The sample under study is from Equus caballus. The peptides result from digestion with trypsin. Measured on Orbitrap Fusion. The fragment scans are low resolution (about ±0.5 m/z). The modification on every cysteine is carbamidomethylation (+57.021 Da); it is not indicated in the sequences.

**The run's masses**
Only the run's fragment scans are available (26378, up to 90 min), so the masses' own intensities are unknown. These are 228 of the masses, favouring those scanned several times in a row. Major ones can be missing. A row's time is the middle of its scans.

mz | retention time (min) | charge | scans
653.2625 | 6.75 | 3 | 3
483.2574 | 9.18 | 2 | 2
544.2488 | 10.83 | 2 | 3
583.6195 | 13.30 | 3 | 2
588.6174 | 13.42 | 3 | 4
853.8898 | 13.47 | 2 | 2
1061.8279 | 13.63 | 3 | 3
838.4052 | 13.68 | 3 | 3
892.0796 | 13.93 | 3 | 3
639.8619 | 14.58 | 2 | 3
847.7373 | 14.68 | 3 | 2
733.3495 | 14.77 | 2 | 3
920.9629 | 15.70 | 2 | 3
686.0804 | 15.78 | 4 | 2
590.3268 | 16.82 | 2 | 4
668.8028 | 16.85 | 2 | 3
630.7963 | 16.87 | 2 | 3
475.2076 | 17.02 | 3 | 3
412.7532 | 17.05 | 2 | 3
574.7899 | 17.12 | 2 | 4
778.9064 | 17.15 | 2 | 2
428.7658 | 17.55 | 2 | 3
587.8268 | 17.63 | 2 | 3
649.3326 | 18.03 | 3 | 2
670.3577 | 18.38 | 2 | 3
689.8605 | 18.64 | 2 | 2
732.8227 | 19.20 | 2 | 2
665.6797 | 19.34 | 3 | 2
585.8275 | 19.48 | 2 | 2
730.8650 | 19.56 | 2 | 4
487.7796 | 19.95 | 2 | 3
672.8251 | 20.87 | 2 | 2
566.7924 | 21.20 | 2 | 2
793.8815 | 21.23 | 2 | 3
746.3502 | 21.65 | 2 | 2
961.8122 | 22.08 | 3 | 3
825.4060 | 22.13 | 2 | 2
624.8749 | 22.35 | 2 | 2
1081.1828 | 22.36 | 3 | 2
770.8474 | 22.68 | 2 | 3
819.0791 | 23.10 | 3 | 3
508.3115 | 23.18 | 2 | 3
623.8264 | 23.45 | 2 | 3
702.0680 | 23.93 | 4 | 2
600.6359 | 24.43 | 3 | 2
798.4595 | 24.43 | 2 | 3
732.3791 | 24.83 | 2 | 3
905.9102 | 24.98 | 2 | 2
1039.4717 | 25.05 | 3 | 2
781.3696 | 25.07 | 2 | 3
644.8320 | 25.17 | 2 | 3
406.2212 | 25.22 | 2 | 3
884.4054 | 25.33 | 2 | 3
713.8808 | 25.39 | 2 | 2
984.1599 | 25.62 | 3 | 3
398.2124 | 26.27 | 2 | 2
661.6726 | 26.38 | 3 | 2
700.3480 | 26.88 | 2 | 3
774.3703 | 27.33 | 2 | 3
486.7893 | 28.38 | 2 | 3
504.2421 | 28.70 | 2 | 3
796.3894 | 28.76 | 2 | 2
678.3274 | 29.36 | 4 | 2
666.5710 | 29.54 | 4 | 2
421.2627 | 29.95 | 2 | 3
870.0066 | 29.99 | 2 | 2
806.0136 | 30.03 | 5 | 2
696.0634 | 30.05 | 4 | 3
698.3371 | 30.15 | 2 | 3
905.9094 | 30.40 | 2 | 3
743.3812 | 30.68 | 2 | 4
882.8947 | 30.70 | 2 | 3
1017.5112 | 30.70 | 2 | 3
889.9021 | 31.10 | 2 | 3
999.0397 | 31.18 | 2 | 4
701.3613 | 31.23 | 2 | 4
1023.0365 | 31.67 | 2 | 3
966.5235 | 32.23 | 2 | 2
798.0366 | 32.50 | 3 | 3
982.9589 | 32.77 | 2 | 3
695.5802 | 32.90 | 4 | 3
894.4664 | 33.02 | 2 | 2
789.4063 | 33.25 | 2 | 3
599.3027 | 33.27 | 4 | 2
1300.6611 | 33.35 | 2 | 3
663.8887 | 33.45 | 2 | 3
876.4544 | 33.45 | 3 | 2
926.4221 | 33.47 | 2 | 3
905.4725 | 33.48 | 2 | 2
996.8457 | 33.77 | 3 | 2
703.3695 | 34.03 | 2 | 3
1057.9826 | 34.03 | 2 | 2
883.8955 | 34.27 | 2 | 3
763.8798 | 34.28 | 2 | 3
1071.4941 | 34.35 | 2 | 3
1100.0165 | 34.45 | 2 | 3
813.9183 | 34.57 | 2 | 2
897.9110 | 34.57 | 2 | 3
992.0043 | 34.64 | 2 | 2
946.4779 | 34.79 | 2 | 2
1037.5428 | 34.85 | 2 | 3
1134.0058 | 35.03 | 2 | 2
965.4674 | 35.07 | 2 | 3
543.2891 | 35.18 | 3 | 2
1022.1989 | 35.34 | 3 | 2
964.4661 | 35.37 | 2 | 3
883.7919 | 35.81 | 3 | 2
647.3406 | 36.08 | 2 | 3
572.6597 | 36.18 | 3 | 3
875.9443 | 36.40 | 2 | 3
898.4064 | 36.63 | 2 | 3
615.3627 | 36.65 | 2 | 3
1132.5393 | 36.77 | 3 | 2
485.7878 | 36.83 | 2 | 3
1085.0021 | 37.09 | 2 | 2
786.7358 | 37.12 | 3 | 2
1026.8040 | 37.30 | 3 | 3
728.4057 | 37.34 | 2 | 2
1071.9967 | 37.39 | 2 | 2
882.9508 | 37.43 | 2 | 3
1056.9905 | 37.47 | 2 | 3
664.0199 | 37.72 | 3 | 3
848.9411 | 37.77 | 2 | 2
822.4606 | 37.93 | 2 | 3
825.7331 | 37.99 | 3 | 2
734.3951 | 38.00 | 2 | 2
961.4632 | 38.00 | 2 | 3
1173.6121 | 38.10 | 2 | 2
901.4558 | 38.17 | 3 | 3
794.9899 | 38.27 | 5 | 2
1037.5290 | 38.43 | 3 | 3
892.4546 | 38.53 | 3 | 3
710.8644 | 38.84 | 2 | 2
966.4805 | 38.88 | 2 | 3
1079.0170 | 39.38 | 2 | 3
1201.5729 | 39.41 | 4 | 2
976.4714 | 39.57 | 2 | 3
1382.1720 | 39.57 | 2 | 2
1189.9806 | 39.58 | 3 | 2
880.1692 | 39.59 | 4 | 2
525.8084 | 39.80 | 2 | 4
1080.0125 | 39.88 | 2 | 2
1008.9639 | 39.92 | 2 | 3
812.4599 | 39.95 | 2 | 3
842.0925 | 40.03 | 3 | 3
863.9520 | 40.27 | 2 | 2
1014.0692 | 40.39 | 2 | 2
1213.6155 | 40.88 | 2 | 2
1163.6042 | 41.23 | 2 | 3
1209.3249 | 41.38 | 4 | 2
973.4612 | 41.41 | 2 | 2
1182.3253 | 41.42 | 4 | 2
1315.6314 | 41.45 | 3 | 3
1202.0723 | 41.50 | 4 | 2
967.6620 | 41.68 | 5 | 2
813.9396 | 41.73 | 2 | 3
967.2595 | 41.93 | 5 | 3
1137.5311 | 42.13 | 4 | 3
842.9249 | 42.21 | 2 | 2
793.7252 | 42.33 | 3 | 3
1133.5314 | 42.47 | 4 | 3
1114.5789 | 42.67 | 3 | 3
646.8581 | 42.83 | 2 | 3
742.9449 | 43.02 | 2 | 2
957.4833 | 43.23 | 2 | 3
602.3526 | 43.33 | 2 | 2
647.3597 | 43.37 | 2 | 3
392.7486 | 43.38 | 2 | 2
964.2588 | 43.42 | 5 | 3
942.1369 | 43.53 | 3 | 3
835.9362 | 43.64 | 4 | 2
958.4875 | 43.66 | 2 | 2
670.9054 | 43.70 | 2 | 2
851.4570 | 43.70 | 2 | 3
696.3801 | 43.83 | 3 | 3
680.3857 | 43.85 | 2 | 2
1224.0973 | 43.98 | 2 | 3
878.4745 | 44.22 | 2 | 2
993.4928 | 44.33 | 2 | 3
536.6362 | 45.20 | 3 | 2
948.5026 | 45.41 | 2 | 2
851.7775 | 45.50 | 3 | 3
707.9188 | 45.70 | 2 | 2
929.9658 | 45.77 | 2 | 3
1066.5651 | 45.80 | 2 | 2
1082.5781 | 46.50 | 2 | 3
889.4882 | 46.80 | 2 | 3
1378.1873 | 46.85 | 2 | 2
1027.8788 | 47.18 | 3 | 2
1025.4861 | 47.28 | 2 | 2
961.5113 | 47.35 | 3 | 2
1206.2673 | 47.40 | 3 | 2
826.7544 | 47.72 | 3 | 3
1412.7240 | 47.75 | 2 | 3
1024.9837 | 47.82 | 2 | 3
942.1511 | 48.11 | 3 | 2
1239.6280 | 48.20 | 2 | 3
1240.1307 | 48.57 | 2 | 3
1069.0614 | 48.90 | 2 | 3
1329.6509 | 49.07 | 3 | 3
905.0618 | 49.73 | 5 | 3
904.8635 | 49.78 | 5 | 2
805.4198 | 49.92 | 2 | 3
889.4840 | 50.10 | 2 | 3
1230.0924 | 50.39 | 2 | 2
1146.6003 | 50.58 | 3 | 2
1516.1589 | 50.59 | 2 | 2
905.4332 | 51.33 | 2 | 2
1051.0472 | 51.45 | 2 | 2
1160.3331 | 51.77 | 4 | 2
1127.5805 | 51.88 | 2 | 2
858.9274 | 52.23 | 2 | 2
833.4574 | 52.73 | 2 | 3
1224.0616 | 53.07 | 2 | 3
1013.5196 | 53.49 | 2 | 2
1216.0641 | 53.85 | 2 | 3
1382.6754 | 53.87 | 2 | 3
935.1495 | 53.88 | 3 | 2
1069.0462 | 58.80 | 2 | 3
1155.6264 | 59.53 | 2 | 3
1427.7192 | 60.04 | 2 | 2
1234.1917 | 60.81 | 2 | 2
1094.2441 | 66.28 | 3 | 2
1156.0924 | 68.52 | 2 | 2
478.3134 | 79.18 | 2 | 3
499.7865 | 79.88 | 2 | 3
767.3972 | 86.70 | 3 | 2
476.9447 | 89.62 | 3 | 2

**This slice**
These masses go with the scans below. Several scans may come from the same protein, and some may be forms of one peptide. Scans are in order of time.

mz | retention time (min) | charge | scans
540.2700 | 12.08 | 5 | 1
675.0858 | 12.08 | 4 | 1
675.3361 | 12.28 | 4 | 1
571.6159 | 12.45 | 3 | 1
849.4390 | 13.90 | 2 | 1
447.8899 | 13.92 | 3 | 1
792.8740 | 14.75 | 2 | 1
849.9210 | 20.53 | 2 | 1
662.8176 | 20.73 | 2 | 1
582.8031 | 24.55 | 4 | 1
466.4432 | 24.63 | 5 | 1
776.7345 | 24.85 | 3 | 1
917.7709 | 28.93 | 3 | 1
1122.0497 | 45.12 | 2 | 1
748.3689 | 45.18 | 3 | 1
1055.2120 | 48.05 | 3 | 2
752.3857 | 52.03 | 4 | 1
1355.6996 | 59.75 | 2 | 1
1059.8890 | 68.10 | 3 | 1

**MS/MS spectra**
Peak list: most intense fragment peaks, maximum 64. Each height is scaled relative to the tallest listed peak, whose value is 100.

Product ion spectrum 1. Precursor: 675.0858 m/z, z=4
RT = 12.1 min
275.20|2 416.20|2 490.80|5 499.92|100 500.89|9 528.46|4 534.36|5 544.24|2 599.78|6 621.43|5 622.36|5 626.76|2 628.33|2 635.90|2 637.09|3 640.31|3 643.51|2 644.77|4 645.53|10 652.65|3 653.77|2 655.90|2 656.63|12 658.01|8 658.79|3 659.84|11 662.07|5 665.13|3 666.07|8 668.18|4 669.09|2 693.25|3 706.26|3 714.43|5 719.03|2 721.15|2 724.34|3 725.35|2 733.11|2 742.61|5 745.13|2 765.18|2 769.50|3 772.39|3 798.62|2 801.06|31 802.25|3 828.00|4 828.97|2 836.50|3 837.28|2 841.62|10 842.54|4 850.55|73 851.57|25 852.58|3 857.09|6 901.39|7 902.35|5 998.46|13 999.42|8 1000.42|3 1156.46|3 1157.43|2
What it could be:
1. SEAQKPSEKGEVGSEGVPPAAEEEKK | 99%
Protein: Hypoxia up-regulated protein 1 (HYOU1, A0A9L0R567)
Annotation:
275.20 → y2
499.92 → y9++
544.24 → b5
662.07 → y5
714.43 → y14++
733.11 → y6
772.39 → b15++
801.06 → b16++
841.62 → b17-H2O++ or b17-NH3++
850.55 → b17++
901.39 → y8
902.35 → y8 iso1
998.46 → y9
999.42 → y9 iso1

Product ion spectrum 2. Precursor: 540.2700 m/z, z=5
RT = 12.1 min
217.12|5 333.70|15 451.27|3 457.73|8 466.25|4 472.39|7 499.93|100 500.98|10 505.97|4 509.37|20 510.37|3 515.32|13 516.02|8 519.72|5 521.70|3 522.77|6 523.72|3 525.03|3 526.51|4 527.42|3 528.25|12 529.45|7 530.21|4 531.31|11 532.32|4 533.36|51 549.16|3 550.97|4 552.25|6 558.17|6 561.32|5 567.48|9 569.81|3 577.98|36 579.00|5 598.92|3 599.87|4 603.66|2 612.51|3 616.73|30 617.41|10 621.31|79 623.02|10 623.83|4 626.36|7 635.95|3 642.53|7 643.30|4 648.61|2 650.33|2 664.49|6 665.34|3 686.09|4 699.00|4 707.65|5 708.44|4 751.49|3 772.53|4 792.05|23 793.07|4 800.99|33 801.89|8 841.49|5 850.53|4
What it could be:
1. SEAQKPSEKGEVGSEGVPPAAEEEKK | 90%
Protein: Hypoxia up-regulated protein 1 (HYOU1, A0A9L0R567)
Annotation:
217.12 → b2
499.93 → y9++
515.32 → y4-H2O or b15+++
533.36 → y4
567.48 → b17+++
577.98 → y11++
792.05 → b16-H2O++
800.99 → b16++

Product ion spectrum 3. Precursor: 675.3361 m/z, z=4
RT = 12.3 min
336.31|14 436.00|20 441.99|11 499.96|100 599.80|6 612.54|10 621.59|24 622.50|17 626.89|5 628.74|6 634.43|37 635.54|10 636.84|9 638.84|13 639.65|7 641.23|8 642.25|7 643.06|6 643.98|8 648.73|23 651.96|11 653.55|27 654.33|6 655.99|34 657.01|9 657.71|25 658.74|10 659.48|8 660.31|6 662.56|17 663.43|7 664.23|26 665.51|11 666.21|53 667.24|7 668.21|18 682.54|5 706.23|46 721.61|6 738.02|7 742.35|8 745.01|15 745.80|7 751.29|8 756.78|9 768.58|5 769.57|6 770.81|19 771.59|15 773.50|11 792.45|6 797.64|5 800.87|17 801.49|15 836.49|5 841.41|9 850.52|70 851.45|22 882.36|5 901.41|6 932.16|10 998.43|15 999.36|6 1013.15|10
What it could be:
1. SEAQKPSEKGEVGSEGVPPAAEEEKK at M+1 | 90%
Protein: Hypoxia up-regulated protein 1 (HYOU1, A0A9L0R567)
Annotation:
499.96 → y9++
641.23 → b6
662.56 → y5
663.43 → y5 iso1
664.23 → b13++
800.87 → b16++
841.41 → b17-H2O++
850.52 → b17++
901.41 → y8
998.43 → y9
999.36 → y9 iso1

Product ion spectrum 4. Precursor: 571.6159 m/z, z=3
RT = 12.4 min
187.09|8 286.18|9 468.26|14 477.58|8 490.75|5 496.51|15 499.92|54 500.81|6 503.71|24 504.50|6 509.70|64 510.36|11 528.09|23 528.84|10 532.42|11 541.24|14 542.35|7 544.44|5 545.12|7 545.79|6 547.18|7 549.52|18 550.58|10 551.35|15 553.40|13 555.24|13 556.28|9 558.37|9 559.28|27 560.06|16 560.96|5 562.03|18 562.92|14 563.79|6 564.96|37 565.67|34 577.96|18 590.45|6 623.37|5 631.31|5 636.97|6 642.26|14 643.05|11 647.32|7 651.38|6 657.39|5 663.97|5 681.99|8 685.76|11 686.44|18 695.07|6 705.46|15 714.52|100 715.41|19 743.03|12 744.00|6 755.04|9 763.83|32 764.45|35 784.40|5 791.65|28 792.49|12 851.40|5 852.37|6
What it could be:
1. GEVGSEGVPPAAEEEKK | 90%
Protein: Hypoxia up-regulated protein 1 (HYOU1, A0A9L0R567)
Annotation:
187.09 → b2
286.18 → b3
499.92 → y9++
509.70 → y15+++
541.24 → b6-H2O
549.52 → y10++
559.28 → b6
565.67 → precursor-H2O+++
577.96 → y11++
642.26 → y12++
685.76 → y13++
714.52 → y14++
763.83 → y15++

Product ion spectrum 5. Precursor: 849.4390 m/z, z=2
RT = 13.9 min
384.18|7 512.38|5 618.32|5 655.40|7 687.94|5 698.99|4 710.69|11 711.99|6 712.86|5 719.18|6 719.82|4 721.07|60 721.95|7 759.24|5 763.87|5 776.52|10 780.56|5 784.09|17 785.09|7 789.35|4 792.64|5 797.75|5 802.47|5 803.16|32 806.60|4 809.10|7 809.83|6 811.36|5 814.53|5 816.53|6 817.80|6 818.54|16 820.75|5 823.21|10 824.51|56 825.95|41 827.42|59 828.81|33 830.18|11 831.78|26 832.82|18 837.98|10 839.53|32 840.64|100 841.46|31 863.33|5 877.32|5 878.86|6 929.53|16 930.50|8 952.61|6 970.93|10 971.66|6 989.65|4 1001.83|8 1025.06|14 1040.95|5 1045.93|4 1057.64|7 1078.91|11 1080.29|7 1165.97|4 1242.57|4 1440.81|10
What it could be:
1. EQPTGQKPTLKNDEL | 99%
Protein: Hypoxia up-regulated protein 1 (HYOU1, A0A9L0R567)
Annotation:
618.32 → y5
721.07 → y13++
784.09 → b14++
814.53 → y7-H2O
840.64 → precursor-H2O++
929.53 → y8
930.50 → y8 iso1
1057.64 → y9
1242.57 → y11
1440.81 → y13

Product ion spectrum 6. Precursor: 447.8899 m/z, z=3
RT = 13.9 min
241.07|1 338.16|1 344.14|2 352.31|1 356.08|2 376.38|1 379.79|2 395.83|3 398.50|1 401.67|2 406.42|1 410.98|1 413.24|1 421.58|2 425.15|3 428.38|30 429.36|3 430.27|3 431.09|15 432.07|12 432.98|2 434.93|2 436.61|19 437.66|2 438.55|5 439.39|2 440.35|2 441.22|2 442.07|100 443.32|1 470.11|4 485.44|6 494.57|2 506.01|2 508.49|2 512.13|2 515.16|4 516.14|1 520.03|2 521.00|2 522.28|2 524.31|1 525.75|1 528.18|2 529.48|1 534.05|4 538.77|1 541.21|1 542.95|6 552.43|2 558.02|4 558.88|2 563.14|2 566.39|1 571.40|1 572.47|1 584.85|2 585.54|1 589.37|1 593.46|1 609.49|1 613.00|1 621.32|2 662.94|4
What it could be:
1. QEDNPHVALYR | 99%
Protein: Hypoxia up-regulated protein 1 (HYOU1, A0A9L0R567)
Annotation:
428.38 → y7++
442.07 → precursor-H2O+++
470.11 → b4-NH3
485.44 → y8++
542.95 → y9++

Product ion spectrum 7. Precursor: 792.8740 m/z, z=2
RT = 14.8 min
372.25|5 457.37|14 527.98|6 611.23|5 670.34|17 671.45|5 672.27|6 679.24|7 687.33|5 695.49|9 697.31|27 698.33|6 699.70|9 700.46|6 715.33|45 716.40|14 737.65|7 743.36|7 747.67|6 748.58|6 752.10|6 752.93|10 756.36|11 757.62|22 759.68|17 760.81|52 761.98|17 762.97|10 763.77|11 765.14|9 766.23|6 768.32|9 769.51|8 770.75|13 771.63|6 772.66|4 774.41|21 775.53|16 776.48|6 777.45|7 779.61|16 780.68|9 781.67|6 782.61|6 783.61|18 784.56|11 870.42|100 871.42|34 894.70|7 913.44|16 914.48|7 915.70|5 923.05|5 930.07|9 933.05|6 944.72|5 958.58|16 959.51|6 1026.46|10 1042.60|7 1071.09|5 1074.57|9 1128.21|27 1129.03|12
What it could be:
1. GEVGSEGVPPAAEEEK | 60%
Protein: Hypoxia up-regulated protein 1 (HYOU1, A0A9L0R567), if the peptide is right
Annotation:
687.33 → a8
697.31 → b8-H2O
698.33 → b8-H2O iso1
715.33 → b8
716.40 → b8 iso1
756.36 → y7-NH3
870.42 → y8
871.42 → y8 iso1
1026.46 → y10

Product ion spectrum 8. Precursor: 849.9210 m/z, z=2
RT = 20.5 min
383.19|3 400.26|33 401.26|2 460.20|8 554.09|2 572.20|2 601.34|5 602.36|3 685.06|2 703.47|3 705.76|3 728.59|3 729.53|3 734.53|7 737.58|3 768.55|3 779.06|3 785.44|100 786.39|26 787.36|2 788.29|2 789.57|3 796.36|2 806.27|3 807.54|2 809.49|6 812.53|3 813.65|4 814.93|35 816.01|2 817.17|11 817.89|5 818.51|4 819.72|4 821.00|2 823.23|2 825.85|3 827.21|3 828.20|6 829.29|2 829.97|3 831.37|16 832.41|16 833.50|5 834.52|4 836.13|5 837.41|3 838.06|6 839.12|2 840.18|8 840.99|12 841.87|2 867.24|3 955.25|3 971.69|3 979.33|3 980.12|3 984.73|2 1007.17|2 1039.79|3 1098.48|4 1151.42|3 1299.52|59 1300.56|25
What it could be:
1. ARFPEHELGFDPQR | 90%
Protein: Hypoxia up-regulated protein 1 (HYOU1, A0A9L0R567)
Annotation:
383.19 → y3-NH3
400.26 → y3
401.26 → y3 iso1
601.34 → b5
832.41 → y7
833.50 → y7 iso1
840.99 → precursor-H2O++
1098.48 → y9
1299.52 → b11
1300.56 → b11 iso1

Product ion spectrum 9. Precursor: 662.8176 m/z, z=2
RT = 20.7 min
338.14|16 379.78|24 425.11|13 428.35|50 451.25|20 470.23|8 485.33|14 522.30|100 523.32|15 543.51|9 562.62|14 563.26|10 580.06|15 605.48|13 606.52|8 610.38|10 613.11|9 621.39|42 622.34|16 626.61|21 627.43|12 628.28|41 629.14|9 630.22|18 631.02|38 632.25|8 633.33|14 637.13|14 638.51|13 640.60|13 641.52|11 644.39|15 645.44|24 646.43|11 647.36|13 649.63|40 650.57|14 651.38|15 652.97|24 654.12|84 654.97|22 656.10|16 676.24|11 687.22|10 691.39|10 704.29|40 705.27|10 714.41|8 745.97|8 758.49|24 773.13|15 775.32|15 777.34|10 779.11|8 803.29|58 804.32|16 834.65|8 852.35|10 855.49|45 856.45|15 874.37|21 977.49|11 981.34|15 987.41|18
What it could be:
1. [Gln->pyro-Glu]-QEDNPHVALYR | 99%
Protein: Hypoxia up-regulated protein 1 (HYOU1, A0A9L0R567)
Annotation:
338.14 → y2 or b3-H2O
379.78 → y6++
428.35 → y7++
451.25 → y3
470.23 → b4
522.30 → y4
523.32 → y4 iso1
621.39 → y5
622.34 → y5 iso1
654.12 → precursor-H2O++
687.22 → b6-NH3
704.29 → b6
705.27 → b6 iso1
758.49 → y6
803.29 → b7
804.32 → b7 iso1
855.49 → y7
856.45 → y7 iso1
874.37 → b8
987.41 → b9

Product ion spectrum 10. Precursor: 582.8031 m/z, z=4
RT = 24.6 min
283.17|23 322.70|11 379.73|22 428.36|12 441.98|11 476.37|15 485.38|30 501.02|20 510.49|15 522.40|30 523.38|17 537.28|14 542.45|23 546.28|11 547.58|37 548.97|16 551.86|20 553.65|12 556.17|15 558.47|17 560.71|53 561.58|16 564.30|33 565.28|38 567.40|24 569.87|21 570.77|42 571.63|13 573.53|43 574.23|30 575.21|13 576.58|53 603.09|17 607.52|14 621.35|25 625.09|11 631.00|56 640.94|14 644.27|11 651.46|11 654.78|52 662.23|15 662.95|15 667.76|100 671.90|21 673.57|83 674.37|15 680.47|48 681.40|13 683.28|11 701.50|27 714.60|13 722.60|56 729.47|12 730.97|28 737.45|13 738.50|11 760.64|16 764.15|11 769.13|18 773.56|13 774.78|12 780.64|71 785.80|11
What it could be:
1. YFQHLLGKQEDNPHVALYR | 99%
Protein: Hypoxia up-regulated protein 1 (HYOU1, A0A9L0R567)
Annotation:
283.17 → a2
522.40 → y4
547.58 → y14+++
558.47 → b9++ or b4-H2O
607.52 → y10++
621.35 → y5
631.00 → y16+++
673.57 → y17+++
680.47 → b11++
722.60 → y18+++
737.45 → b12++
764.15 → y13++

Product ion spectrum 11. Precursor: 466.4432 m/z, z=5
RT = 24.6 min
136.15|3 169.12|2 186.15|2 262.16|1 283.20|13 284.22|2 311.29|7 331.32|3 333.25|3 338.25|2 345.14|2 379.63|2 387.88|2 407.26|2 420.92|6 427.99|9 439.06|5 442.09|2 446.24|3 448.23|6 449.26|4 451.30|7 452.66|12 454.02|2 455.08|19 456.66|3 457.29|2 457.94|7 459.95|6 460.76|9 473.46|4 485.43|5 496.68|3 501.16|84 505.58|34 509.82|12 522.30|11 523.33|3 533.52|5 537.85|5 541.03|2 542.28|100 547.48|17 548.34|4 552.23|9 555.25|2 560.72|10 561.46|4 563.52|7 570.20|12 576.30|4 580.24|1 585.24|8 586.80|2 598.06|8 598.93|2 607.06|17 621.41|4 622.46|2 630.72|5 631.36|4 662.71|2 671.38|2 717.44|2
Same neutral mass as scan 10, in a different charge state and at about the same time. Shared peaks include that scan's y4, y5 and y14+++.
What it could be:
1. YFQHLLGKQEDNPHVALYR | 99%
Protein: Hypoxia up-regulated protein 1 (HYOU1, A0A9L0R567)
Annotation:
283.20 → a2
338.25 → y2
439.06 → b3
451.30 → y3
509.82 → y13+++
522.30 → y4
523.33 → y4 iso1
542.28 → y9++
547.48 → y14+++
570.20 → b14+++
576.30 → b4
585.24 → y15+++
621.41 → y5
622.46 → y5 iso1

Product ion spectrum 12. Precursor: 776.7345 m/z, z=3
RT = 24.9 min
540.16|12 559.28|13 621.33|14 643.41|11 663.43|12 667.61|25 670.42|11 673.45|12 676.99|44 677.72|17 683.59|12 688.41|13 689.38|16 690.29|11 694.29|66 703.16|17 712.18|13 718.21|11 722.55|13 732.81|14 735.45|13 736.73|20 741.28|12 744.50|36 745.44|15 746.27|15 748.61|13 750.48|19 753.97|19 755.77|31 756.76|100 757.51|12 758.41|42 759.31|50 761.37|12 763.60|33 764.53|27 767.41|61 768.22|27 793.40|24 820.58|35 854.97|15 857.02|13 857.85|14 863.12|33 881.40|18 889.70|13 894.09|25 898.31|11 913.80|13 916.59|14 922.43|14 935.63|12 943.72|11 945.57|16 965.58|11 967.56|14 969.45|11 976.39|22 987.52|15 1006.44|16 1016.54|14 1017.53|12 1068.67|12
What it could be:
1. YFQHLLGKQEDNPHVALYR | 90%
Protein: Hypoxia up-regulated protein 1 (HYOU1, A0A9L0R567)
Annotation:
621.33 → y5
689.38 → b5
735.45 → y12++
758.41 → y6
820.58 → y14++
945.57 → y16++
969.45 → y8
987.52 → b8

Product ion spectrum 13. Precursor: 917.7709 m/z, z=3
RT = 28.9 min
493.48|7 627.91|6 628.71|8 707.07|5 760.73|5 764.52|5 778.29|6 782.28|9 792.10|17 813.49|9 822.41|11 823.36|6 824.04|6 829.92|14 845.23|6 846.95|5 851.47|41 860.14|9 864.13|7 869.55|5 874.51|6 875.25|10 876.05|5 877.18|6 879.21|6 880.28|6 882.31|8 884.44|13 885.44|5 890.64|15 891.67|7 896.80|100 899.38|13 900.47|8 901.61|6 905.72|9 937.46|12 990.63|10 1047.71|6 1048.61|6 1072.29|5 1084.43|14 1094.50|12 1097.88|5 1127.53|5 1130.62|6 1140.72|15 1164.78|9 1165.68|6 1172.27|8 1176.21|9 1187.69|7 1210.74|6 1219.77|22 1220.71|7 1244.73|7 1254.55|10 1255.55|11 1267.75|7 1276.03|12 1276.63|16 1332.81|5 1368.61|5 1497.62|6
What it could be:
1. TVLSANADHM[Oxidation]AQIEGLM[Oxidation]DDVDFKAK | 99%
Protein: Hypoxia up-regulated protein 1 (HYOU1, A0A9L0R567)
Annotation:
627.91 → y11++
628.71 → b12++
822.41 → y7
823.36 → y7 iso1
851.47 → y23+++
884.44 → y24+++
899.38 → b17-NH3++ or b17-H2O++
937.46 → y8
990.63 → y17++
1084.43 → y9
1127.53 → b11
1140.72 → y20++
1176.21 → y21++
1219.77 → y22++
1254.55 → y11
1255.55 → b12
1276.03 → y23++
1368.61 → b13
1497.62 → b14

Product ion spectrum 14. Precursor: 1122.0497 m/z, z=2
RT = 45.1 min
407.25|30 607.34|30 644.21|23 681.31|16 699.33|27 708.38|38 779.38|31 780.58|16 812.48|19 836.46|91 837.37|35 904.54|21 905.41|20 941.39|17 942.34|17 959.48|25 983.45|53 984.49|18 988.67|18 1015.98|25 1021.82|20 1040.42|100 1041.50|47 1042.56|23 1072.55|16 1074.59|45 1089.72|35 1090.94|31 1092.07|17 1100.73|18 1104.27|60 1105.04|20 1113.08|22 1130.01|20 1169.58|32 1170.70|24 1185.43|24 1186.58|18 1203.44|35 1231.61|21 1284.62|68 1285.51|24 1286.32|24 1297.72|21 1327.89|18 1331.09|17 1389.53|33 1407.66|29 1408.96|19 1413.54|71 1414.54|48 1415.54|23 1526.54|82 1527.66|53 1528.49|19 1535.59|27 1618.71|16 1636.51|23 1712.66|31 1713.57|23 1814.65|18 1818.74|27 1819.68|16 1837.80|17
What it could be:
1. LSAASTWLEDEGFGATTVM[Oxidation]LK | 99%
Protein: Hypoxia up-regulated protein 1 (HYOU1, A0A9L0R567)
Annotation:
407.25 → y3
607.34 → y5
699.33 → b7-H2O
708.38 → y6
779.38 → y7
812.48 → b8-H2O
836.46 → y8
837.37 → y8 iso1
941.39 → b9-H2O
959.48 → b9
983.45 → y9
984.49 → y9 iso1
1040.42 → y10
1041.50 → y10 iso1
1074.59 → b10
1113.08 → precursor-H2O++
1169.58 → y11
1170.70 → y11 iso1
1203.44 → b11
1284.62 → y12
1285.51 → y12 iso1
1389.53 → b13-H2O
1407.66 → b13
1413.54 → y13
1414.54 → y13 iso1
1526.54 → y14
1527.66 → y14 iso1
1535.59 → b15
1618.71 → b16-H2O
1712.66 → y15
1713.57 → y15 iso1

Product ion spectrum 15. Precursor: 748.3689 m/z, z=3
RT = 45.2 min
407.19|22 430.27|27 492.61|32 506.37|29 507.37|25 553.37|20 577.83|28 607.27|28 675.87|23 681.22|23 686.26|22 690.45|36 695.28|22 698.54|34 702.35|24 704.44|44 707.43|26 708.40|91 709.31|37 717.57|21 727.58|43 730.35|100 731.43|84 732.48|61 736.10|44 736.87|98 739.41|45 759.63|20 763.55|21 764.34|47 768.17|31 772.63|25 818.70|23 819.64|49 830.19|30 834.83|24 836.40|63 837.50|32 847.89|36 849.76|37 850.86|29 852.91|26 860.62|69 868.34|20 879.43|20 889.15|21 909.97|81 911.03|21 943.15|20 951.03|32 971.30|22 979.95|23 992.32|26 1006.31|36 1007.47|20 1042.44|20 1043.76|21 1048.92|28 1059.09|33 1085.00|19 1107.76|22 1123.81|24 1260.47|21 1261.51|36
Same neutral mass as scan 14, at another charge and at about the same time. Recurring here: scan 14's y3, y5, y6 and y8.
What it could be:
1. LSAASTWLEDEGFGATTVM[Oxidation]LK | 99%
Protein: Hypoxia up-regulated protein 1 (HYOU1, A0A9L0R567)
Annotation:
407.19 → y3
430.27 → b5
506.37 → y4
607.27 → y5
695.28 → b13-H2O++
704.44 → b13++
707.43 → y13++
708.40 → y6
709.31 → y6 iso1
764.34 → y14++
768.17 → b15++
836.40 → y8
837.50 → y8 iso1
860.62 → b17-H2O++
909.97 → b18-H2O++
951.03 → y17++
992.32 → b19++
1048.92 → b20++
1260.47 → b12

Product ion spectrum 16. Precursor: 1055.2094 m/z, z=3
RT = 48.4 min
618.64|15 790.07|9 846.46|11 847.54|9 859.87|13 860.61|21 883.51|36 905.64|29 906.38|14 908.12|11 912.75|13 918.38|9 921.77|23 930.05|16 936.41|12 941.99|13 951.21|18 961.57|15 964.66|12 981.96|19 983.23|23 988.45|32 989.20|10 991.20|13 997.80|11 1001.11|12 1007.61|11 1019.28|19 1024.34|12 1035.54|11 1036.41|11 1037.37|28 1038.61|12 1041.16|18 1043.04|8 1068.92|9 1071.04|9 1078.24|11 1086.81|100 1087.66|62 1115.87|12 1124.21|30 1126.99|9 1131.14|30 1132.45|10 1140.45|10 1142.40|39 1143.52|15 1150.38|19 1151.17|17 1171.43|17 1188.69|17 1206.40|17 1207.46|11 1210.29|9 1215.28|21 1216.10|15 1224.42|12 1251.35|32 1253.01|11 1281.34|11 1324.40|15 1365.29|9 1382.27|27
What it could be:
1. SLAEDFAEQPIKDAVITVPAFFN[Deamidated]QAERR | 70%
2. SLAEDFAEQPIKDAVITVPAFFNQ[Deamidated]AERR | 15%
Protein: Hypoxia up-regulated protein 1 (HYOU1, A0A9L0R567)
Annotation (first sequence):
860.61 → y15++
883.51 → y23+++
964.66 → b18++
981.96 → y17++
988.45 → y26+++
1086.81 → y19++
1251.35 → y22++
1382.27 → y24++

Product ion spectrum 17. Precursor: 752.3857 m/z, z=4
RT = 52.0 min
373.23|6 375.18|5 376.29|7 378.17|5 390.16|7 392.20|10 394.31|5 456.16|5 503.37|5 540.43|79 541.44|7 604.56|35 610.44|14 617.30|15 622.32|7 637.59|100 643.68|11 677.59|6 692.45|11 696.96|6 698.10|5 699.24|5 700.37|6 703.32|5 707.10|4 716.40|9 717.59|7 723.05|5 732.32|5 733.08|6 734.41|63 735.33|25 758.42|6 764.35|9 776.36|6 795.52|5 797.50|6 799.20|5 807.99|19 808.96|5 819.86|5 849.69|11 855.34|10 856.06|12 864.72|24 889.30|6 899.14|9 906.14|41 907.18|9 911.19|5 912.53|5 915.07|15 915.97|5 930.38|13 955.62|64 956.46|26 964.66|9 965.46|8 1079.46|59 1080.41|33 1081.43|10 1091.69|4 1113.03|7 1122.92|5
What it could be:
1. SLAEDFAEQPIKDAVITVPAFFNQAER | 99%
Protein: Hypoxia up-regulated protein 1 (HYOU1, A0A9L0R567)
Annotation:
375.18 → y3
503.37 → y4
540.43 → y9++
617.30 → y5
716.40 → b7-H2O
723.05 → b13++
734.41 → b7
735.33 → b7 iso1
764.35 → y6
807.99 → b15++
855.34 → b16-H2O++
864.72 → b16++
906.14 → b17-H2O++
915.07 → b17++
955.62 → b18-H2O++
964.66 → b18++
1079.46 → y9
1080.41 → y9 iso1

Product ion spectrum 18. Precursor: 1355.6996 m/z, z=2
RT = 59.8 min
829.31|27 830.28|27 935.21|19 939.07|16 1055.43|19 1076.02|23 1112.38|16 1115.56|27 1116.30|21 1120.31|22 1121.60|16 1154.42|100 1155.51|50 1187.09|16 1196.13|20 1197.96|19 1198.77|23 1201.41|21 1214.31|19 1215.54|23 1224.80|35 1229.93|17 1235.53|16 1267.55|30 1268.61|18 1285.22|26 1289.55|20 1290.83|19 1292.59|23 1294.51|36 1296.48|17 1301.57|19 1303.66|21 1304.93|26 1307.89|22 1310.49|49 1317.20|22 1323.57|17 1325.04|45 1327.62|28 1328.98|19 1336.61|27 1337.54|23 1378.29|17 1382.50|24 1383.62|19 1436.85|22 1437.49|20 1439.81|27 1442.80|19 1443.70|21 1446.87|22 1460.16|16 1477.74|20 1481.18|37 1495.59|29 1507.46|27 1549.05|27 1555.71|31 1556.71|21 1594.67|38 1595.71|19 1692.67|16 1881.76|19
What it could be:
1. M[Oxidation]VEEIGVELVVLDLPDLPEDELAR at M+1 | 75%
Protein: Hypoxia up-regulated protein 1 (HYOU1, A0A9L0R567), if the peptide is right
Annotation:
829.31 → y7
1115.56 → b10
1154.42 → y10
1155.51 → y10 iso1
1267.55 → y11
1268.61 → y11 iso1
1327.62 → b12
1382.50 → y12
1383.62 → y12 iso1
1495.59 → y13
1555.71 → b14
1556.71 → b14 iso1
1594.67 → y14
1595.71 → y14 iso1

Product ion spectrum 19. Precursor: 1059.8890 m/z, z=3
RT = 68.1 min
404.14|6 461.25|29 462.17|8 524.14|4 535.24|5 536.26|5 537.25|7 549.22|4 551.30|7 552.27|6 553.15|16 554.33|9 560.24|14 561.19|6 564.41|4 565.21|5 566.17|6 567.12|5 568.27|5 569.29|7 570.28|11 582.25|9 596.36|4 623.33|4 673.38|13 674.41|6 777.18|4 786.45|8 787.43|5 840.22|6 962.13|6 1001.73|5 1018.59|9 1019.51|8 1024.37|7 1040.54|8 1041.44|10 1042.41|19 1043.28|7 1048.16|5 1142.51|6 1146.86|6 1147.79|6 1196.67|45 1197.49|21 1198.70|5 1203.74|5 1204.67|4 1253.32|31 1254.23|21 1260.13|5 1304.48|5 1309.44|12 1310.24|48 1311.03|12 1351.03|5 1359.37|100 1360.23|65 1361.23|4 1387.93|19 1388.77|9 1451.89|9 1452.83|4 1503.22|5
What it could be:
1. VPGPVQQALQSAQM[Oxidation]NLDEIEQVILVGGATR | 90%
Protein: Hypoxia up-regulated protein 1 (HYOU1, A0A9L0R567)
Annotation:
404.14 → y4
461.25 → y5
462.17 → y5 iso1
560.24 → y6
561.19 → y6 iso1
673.38 → y7
674.41 → y7 iso1
786.45 → y8
787.43 → y8 iso1
962.13 → b18++
1018.59 → b10
1142.51 → y11
1196.67 → b22++
1253.32 → b23++
1309.44 → b24++
1359.37 → b25++
1387.93 → b26++
1451.89 → b28++

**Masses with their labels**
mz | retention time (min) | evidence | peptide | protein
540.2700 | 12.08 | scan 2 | SEAQKPSEKGEVGSEGVPPAAEEEKK | HYOU1
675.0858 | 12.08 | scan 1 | SEAQKPSEKGEVGSEGVPPAAEEEKK | HYOU1
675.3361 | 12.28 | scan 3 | SEAQKPSEKGEVGSEGVPPAAEEEKK at M+1 | HYOU1
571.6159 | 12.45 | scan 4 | GEVGSEGVPPAAEEEKK | HYOU1
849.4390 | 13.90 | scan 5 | EQPTGQKPTLKNDEL | HYOU1
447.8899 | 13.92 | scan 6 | QEDNPHVALYR | HYOU1
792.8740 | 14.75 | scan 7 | GEVGSEGVPPAAEEEK (uncertain) | HYOU1, if the peptide is right
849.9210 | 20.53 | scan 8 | ARFPEHELGFDPQR | HYOU1
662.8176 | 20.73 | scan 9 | [Gln->pyro-Glu]-QEDNPHVALYR | HYOU1
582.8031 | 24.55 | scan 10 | YFQHLLGKQEDNPHVALYR | HYOU1
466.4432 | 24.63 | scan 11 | YFQHLLGKQEDNPHVALYR | HYOU1
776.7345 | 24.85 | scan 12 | YFQHLLGKQEDNPHVALYR | HYOU1
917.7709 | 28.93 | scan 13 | TVLSANADHM[Oxidation]AQIEGLM[Oxidation]DDVDFKAK | HYOU1
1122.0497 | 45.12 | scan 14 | LSAASTWLEDEGFGATTVM[Oxidation]LK | HYOU1
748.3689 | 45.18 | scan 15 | LSAASTWLEDEGFGATTVM[Oxidation]LK | HYOU1
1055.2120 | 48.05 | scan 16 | SLAEDFAEQPIKDAVITVPAFFN[Deamidated]QAERR (site uncertain) | HYOU1
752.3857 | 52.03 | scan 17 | SLAEDFAEQPIKDAVITVPAFFNQAER | HYOU1
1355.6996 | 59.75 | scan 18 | M[Oxidation]VEEIGVELVVLDLPDLPEDELAR at M+1 (uncertain) | HYOU1, if the peptide is right
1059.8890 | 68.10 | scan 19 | VPGPVQQALQSAQM[Oxidation]NLDEIEQVILVGGATR | HYOU1

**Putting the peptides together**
- Scans 1, 2, 3, 4, 5, 6, 8, 9, 10, 11, 12, 13, 14, 15, 16, 17 and 19: 11 peptides of Hypoxia up-regulated protein 1 (HYOU1, A0A9L0R567). These scans cover residues 108-140, 168-195, 327-351, 368-397, 670-695, 784-804 and 993-1007 of its 1007 residues. Scans 7 and 18 may belong here too.